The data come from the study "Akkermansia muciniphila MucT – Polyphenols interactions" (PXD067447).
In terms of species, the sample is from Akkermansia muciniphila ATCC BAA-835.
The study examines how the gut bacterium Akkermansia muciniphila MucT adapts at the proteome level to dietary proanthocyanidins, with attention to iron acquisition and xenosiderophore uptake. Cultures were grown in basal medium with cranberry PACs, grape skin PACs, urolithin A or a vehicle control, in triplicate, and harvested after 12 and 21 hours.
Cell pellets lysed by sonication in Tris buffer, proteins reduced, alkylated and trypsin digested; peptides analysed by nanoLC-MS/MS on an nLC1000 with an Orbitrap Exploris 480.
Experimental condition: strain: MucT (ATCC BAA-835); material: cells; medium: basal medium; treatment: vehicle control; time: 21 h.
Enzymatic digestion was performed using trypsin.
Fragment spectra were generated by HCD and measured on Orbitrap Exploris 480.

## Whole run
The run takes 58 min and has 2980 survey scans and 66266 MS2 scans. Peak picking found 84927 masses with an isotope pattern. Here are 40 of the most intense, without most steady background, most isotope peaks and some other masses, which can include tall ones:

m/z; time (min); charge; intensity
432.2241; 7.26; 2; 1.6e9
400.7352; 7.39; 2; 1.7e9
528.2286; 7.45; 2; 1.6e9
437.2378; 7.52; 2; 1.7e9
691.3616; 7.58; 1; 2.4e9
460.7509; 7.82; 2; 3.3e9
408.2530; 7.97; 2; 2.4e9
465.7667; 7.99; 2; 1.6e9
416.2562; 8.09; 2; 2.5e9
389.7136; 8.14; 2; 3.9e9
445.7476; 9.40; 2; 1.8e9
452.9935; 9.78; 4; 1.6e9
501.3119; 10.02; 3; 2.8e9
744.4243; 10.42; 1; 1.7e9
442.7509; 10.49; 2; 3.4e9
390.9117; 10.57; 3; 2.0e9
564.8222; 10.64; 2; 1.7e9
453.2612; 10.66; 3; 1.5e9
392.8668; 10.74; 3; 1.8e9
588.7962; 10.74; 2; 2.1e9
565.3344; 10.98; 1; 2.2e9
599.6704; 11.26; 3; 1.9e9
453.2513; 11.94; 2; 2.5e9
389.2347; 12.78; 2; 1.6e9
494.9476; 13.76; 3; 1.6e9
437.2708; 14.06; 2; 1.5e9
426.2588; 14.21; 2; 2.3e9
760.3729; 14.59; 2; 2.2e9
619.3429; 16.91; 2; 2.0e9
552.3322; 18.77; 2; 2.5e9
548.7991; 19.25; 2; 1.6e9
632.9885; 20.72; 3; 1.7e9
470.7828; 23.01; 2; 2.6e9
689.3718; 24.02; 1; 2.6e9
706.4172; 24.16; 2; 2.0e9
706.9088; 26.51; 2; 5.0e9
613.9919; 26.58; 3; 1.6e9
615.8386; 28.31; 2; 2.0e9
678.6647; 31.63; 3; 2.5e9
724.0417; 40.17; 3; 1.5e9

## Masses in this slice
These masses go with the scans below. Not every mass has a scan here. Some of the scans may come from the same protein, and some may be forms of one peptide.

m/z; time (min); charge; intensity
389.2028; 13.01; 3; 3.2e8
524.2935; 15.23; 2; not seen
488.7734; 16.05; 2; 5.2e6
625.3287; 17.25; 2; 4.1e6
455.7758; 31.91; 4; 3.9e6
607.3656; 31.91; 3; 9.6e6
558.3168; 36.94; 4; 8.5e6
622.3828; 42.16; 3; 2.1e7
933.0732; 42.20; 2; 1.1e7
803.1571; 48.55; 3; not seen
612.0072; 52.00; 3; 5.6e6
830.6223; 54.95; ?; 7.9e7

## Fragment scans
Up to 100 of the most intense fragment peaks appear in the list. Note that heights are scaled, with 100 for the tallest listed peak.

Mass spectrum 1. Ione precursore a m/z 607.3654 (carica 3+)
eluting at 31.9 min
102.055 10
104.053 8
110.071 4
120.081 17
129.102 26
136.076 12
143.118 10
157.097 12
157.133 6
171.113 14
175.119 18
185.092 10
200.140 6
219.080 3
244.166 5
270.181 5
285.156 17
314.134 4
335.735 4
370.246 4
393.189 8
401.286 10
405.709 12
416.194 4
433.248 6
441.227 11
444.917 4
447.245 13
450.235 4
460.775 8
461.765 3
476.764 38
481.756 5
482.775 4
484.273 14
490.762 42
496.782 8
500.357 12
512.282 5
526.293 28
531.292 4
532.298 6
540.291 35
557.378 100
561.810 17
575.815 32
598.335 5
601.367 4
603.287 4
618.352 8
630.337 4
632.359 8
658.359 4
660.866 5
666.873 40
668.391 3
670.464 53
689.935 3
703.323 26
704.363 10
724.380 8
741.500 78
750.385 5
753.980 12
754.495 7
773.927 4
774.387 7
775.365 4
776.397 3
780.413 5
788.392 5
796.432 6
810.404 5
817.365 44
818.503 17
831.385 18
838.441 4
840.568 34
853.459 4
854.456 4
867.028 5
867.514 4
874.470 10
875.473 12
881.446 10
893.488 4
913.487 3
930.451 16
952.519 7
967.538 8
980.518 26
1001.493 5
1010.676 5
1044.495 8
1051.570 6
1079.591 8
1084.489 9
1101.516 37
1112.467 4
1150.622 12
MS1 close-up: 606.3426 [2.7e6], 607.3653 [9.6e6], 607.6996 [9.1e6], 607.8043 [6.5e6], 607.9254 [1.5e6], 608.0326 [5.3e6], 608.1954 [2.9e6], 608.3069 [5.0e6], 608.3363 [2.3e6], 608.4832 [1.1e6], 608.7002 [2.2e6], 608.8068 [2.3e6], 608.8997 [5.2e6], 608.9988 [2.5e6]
Proposed peptides: {"SPEKRPDAVVALGVILR": 0.99}
Source protein: 6,7-dimethyl-8-ribityllumazine synthase (ribH, B2UNE9)
Explained peaks: 102.06 = E immonium, 157.10 = a2, 175.12 = y1, 185.09 = b2, 270.18 = AVV internal, 314.13 = b3, 335.74 = y6 2+, 401.29 = y3, 405.71 = b7 2+, 441.23 = b8 2+, 481.76 = b9-H2O 2+, 490.76 = b9 2+, 500.36 = y4, 531.29 = b10-H2O 2+, 540.29 = b10 2+, 557.38 = y5, 575.82 = b11 2+, 598.34 = b5, 601.37 = precursor-H2O 3+, 632.36 = b12 2+, 660.87 = b13 2+, 670.46 = y6, 689.94 = y13 2+, 741.50 = y7, 753.98 = y14 2+, 810.40 = b7, 818.50 = y15 2+, 840.57 = y8, 853.46 = a8, 854.46 = a8 isotope, 867.03 = y16 2+, 881.45 = b8, 952.52 = a9, 980.52 = b9, 1010.68 = y10, 1079.59 = b10, 1150.62 = b11
Likely also present: IGNLNYFSMR (2+), giving 171.11 = b2, 285.16 = b3, 393.19 = y3, 512.28 = b5, 703.32 = y5, 817.37 = y6, 930.45 = y7, 1044.50 = y8, 1101.52 = y9

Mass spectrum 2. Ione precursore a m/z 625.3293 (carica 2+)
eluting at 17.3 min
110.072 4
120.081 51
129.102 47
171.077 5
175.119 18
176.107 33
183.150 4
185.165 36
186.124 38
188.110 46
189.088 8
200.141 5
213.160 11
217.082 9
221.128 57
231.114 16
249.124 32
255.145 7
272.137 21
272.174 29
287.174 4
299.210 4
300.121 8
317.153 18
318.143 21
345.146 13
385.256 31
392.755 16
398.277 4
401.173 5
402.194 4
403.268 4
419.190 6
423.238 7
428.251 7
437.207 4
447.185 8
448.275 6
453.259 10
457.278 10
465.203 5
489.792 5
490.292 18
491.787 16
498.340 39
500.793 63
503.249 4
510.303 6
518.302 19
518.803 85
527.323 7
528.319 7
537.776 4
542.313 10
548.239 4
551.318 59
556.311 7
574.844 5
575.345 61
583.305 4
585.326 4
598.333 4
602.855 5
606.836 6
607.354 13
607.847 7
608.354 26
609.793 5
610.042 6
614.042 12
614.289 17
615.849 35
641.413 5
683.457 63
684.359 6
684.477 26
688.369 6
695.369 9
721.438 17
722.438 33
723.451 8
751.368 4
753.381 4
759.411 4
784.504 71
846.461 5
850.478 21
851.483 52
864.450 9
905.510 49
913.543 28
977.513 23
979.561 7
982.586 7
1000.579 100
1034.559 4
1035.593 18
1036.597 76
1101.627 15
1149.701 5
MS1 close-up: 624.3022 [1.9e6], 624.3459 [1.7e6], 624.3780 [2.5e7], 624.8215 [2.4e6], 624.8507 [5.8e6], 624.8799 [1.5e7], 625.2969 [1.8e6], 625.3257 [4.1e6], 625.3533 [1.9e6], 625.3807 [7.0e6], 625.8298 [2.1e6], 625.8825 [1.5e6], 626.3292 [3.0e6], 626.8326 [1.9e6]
Proposed peptides: not identified
A peptide near this m/z would explain some peaks: VLGKELGKFTR (2+), giving 175.12 = y1, 213.16 = b2, 398.28 = b4, 423.24 = y3, 527.32 = b5, 608.35 = y5, 721.44 = y6, 850.48 = y7, 1035.59 = y9

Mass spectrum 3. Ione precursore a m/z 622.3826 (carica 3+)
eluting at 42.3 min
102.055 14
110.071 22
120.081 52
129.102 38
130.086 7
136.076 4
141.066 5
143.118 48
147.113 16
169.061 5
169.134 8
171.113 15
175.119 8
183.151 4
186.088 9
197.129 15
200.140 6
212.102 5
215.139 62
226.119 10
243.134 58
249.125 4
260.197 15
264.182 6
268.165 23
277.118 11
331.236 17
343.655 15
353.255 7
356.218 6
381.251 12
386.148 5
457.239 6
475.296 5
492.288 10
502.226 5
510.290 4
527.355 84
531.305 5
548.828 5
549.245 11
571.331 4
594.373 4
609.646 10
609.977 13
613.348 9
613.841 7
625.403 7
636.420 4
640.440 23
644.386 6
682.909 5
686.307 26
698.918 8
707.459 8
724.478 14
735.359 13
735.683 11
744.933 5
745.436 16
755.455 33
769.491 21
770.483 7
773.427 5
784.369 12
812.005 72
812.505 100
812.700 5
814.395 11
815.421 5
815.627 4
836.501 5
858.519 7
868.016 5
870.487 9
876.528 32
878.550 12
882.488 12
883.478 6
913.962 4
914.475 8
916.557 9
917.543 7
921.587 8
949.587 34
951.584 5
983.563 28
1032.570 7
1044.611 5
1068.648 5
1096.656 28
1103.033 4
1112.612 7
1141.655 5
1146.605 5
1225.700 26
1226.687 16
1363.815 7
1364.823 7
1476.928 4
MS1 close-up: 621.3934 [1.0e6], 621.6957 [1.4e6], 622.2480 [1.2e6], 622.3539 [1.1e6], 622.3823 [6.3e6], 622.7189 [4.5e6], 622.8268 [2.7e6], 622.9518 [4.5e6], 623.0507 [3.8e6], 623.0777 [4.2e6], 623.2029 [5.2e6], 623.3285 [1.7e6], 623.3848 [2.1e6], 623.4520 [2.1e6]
Proposed peptides: {"LEIIRVPGAFEIPVAIK": 0.99}
Source protein: 6,7-dimethyl-8-ribityllumazine synthase (ribH, B2UNE9)
Explained peaks: 102.06 = E immonium, 120.08 = F immonium, 129.10 = y1-H2O, 130.09 = y1-NH3, 143.12 = VA-CO internal, 147.11 = y1, 169.13 = VP-CO internal, 171.11 = VA internal, 197.13 = VP internal, 215.14 = a2, 226.12 = PGA internal, 243.13 = b2, 260.20 = y2, 264.18 = y5 2+, 268.17 = PVA internal, 331.24 = y3, 356.22 = b3, 381.25 = IPVA internal, 475.30 = b9 2+, 527.36 = y5, 548.83 = b10 2+, 571.33 = y11 2+, 613.35 = b11 2+, 625.40 = b5, 640.44 = y6, 698.92 = y13 2+, 724.48 = b6, 755.46 = y14 2+, 769.49 = y7, 812.01 = y15 2+, 812.51 = y15 2+ isotope, 868.02 = y16-NH3 2+, 876.53 = y16 2+, 878.55 = b8, 916.56 = y8, 921.59 = a9, 949.59 = b9, 1044.61 = y10, 1096.66 = b10, 1141.66 = y11, 1225.70 = b11
Likely also present: EFIRVQPIGGFVFLSR (3+), giving 175.12 = y1, 277.12 = b2, 773.43 = b6, 870.49 = b7, 882.49 = y8, 983.56 = b8

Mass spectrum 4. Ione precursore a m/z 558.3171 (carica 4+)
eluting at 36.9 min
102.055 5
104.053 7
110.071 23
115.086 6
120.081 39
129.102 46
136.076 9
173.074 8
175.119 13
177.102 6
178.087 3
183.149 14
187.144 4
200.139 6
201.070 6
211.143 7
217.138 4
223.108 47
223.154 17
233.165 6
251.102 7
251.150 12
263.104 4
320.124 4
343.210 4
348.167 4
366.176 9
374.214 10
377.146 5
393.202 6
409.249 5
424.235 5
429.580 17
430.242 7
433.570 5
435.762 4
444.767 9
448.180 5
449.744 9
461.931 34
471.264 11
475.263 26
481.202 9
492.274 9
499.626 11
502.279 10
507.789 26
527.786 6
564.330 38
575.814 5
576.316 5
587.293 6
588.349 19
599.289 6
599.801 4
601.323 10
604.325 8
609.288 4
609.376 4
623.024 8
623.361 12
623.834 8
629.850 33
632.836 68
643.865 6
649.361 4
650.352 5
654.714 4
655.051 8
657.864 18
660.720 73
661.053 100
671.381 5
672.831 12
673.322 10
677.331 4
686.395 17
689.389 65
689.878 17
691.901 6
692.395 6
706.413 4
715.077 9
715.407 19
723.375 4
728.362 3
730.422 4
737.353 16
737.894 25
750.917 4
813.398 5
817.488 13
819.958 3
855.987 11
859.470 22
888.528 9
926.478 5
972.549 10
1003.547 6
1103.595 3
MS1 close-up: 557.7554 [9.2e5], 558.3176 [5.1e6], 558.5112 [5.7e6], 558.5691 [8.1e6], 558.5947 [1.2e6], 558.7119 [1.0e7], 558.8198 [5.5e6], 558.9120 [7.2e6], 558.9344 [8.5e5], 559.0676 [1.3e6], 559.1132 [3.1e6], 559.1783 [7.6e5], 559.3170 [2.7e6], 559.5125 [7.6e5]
Proposed peptides: {"SYIRPLELMLSLERKPER": 0.99}
Source protein: Uncharacterized protein (Amuc_1137, B2UR78)
Explained peaks: 102.06 = E immonium, 104.05 = M immonium, 136.08 = Y immonium, 175.12 = y1, 223.11 = a2, 251.10 = b2, 343.21 = y5 2+, 430.24 = b7 2+, 502.28 = b4-H2O, 507.79 = y8 2+, 564.33 = y9 2+, 623.02 = y15 3+, 623.36 = y15 3+ isotope, 629.85 = y10 2+, 660.72 = y16 3+, 661.05 = y16 3+ isotope, 686.40 = y11 2+, 715.08 = y17 3+, 715.41 = y17 3+ isotope, 730.42 = b6, 750.92 = y12 2+, 855.99 = y14 2+, 859.47 = b7, 972.55 = b8, 1103.60 = b9
Likely also present: HIDDKGFIKFLPLGGFDAKTLTAQR (5+), giving 251.15 = b2, 366.18 = b3, 374.21 = y3, 475.26 = y4, 481.20 = b4, 588.35 = y5, 817.49 = y7, 888.53 = y8, 926.48 = b8

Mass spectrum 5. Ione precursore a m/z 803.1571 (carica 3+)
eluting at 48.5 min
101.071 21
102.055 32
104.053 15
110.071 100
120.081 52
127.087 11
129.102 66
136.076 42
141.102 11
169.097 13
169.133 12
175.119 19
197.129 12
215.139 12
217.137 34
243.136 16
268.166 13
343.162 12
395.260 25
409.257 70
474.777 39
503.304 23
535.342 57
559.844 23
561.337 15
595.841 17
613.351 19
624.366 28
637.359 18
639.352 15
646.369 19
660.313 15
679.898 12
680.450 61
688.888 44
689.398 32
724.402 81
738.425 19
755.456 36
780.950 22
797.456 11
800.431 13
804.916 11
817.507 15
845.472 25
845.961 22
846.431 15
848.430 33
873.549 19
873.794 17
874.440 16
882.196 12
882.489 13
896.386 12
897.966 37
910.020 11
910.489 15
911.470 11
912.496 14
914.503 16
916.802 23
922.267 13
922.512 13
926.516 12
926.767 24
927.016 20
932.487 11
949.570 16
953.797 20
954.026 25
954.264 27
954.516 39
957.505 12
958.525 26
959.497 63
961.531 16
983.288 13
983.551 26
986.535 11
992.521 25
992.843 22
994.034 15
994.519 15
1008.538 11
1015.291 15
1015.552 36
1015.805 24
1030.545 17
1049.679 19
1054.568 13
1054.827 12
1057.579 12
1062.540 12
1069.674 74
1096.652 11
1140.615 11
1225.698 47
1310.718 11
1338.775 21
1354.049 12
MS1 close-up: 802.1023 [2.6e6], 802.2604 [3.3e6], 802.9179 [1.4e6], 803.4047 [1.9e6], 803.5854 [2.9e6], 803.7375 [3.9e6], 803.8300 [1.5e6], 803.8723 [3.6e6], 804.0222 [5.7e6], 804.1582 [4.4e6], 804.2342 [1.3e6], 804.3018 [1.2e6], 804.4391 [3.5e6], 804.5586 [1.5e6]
Against scan 3, this peptide measures about 542.32 Da heavier. Shared peaks include scan 3's b2, b10, b11 and b11 2+. Moved by the same mass, divided by the ion's charge: scan 3's y3 to 873.55 (y8 here), y5 to 1069.67 (y10 here), y5 2+ to 535.34 (y10 2+ here).
Proposed peptides: {"LEIIRVPGAFEIPVAIKSVLSR": 0.90}
Source protein: 6,7-dimethyl-8-ribityllumazine synthase (ribH, B2UNE9)
Explained peaks: 102.06 = E immonium, 120.08 = F immonium, 175.12 = y1, 215.14 = a2, 243.14 = b2, 535.34 = y10 2+, 561.34 = y5, 613.35 = b11 2+, 873.55 = y8, 1069.67 = y10, 1096.65 = b10, 1225.70 = b11, 1338.78 = b12

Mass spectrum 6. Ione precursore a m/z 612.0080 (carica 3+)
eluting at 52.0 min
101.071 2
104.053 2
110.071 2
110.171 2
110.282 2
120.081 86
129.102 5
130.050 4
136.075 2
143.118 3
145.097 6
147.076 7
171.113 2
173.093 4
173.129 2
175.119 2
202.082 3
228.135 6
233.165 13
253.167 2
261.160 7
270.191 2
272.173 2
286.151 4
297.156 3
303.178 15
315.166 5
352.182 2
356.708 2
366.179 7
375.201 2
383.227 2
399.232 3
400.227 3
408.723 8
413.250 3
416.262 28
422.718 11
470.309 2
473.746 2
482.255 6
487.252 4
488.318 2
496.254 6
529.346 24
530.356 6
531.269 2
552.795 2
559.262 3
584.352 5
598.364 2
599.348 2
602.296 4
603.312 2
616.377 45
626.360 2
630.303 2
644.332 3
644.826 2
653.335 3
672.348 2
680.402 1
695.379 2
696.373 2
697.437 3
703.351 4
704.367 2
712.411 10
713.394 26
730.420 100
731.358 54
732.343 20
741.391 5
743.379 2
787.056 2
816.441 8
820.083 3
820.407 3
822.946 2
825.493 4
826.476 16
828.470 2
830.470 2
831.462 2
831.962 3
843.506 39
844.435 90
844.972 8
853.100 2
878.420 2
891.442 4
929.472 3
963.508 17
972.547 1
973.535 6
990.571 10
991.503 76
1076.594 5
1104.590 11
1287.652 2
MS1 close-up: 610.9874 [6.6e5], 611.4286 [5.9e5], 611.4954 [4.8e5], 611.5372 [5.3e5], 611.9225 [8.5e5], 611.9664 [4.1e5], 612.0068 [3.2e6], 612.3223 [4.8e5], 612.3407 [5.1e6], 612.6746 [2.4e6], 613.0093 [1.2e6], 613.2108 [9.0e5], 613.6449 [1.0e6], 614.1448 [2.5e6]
Proposed peptides: {"TAARMAELFLNSLLRQ": 0.99}
Source protein: 6,7-dimethyl-8-ribityllumazine synthase (ribH, B2UNE9)
Explained peaks: 101.07 = Q immonium, 104.05 = M immonium, 120.08 = F immonium, 130.05 = y1-NH3, 145.10 = a2, 147.08 = y1, 173.09 = b2, 202.08 = NS internal, 228.14 = LN internal, 233.17 = LF-CO internal, 261.16 = LF internal, 270.19 = LR internal, 286.15 = y2-NH3, 297.16 = LNS-H2O internal, 303.18 = y2, 315.17 = LNS internal, 356.71 = y6-H2O 2+, 366.18 = b7 2+, 375.20 = FLN internal, 399.23 = y3-NH3, 400.23 = b4, 413.25 = y7-H2O 2+, 416.26 = y3, 422.72 = b8 2+, 470.31 = SLLR internal, 487.25 = b9-H2O 2+, 496.25 = b9 2+, 529.35 = y4, 531.27 = b5, 552.80 = b10 2+, 598.36 = y5-H2O, 599.35 = y5-NH3, 616.38 = y5, 644.33 = b12-H2O 2+, 644.83 = b12-NH3 2+, 653.34 = b12 2+, 703.35 = a7, 712.41 = y6-H2O, 713.39 = y6-NH3, 730.42 = y6, 731.36 = b7, 816.44 = a8, 822.95 = y14-NH3 2+, 825.49 = y7-H2O, 826.48 = y7-NH3, 831.46 = y14 2+, 831.96 = y14 2+ isotope, 843.51 = y7, 844.44 = b8, 963.51 = a9, 990.57 = y8, 991.50 = b9, 1076.59 = a10, 1104.59 = b10, 1287.65 = b12-H2O

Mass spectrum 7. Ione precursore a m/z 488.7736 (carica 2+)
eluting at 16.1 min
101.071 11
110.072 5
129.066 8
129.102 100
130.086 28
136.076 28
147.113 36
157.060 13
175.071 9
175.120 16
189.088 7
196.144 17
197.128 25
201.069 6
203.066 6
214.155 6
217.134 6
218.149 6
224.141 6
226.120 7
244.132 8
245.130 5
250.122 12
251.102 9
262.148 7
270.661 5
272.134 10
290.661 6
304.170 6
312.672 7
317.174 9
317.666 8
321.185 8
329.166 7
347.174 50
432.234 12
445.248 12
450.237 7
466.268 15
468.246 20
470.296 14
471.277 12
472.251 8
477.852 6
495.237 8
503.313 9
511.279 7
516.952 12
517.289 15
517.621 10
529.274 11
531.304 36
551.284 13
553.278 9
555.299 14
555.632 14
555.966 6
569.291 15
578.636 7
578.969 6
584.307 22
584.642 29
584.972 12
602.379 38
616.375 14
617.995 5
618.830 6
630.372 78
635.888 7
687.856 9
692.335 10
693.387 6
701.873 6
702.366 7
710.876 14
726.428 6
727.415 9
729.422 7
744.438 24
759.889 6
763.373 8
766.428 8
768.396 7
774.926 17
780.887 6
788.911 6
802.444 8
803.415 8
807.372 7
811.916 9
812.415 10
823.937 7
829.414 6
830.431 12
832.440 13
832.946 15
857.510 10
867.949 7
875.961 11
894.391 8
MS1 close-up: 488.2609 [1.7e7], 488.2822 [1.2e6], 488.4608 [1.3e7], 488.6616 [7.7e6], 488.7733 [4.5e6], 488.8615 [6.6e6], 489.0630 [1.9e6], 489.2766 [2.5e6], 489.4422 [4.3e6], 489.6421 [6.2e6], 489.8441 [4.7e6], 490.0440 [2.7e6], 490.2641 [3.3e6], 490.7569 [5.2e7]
Proposed peptides: {"RFQVVPCK": 0.99}
Source protein: Uncharacterized protein (Amuc_1137, B2UR78)
Explained peaks: 101.07 = Q immonium, 129.10 = y1-H2O, 130.09 = y1-NH3, 147.11 = y1, 250.12 = y2, 329.17 = y3-H2O, 347.17 = y3, 432.23 = b3, 531.30 = b4, 602.38 = a5, 630.37 = b5, 802.44 = a7, 803.42 = y7-NH3, 812.42 = b7-H2O, 830.43 = b7

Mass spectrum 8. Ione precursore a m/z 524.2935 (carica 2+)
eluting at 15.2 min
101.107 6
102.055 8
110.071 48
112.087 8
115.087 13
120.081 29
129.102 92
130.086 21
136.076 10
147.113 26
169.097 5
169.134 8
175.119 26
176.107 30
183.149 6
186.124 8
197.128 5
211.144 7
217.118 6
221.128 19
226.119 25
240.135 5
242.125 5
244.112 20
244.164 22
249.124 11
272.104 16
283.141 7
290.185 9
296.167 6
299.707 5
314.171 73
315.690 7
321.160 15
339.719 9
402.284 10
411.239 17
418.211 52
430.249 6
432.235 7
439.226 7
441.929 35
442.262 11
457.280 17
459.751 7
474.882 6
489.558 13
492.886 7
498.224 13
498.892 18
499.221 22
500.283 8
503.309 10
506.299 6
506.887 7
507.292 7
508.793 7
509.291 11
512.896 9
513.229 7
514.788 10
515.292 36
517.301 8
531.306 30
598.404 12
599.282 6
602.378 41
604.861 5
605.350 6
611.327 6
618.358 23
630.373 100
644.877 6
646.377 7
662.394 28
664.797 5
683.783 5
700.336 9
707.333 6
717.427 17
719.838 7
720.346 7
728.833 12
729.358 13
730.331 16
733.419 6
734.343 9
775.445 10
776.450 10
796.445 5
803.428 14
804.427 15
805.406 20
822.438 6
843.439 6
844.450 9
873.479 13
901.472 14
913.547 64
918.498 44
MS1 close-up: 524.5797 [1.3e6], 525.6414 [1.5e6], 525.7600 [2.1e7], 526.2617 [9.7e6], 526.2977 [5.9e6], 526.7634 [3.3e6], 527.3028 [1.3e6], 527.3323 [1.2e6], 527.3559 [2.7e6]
Relative to scan 7, this peptide measures about 71.04 Da heavier. Shared peaks include scan 7's b3, b4, b5 and y1. Shifted by that mass: scan 7's b7 to 901.47, y2 to 321.16, y3 to 418.21.
Proposed peptides: {"RFQVVPC[+71.0371]K": 0.90}
Source protein: Uncharacterized protein (Amuc_1137, B2UR78)
Explained peaks: 101.11 = K immonium, 112.09 = R-NH3 immonium, 120.08 = F immonium, 129.10 = y1-H2O, 130.09 = y1-NH3, 147.11 = y1, 315.69 = b5 2+, 321.16 = y2, 418.21 = y3, 432.24 = b3, 503.31 = a4, 515.29 = precursor-H2O 2+, 531.31 = b4, 602.38 = a5, 630.37 = b5, 873.48 = a7, 901.47 = b7

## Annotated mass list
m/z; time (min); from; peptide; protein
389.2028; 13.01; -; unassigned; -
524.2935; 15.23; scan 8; RFQVVPC[+71.0371]K; Uncharacterized protein (B2UR78)
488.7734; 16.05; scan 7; RFQVVPCK; Uncharacterized protein (B2UR78)
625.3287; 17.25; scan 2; unassigned; -
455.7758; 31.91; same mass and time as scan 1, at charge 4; SPEKRPDAVVALGVILR; ribH
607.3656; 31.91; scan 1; SPEKRPDAVVALGVILR; ribH
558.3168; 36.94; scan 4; SYIRPLELMLSLERKPER; Uncharacterized protein (B2UR78)
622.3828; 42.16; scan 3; LEIIRVPGAFEIPVAIK; ribH
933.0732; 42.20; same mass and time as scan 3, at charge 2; LEIIRVPGAFEIPVAIK; ribH
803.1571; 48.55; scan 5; LEIIRVPGAFEIPVAIKSVLSR; ribH
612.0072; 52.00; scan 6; TAARMAELFLNSLLRQ; ribH
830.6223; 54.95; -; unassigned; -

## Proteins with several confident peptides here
- Scans 1, 3, 5 and 6: 4 peptides of 6,7-dimethyl-8-ribityllumazine synthase (ribH, B2UNE9). These scans cover residues 50-88 and 147-162 of its 162 residues.
- Scans 4, 7 and 8: 2 peptides of Uncharacterized protein (Amuc_1137, B2UR78). These scans cover residues 369-394 of its 396 residues.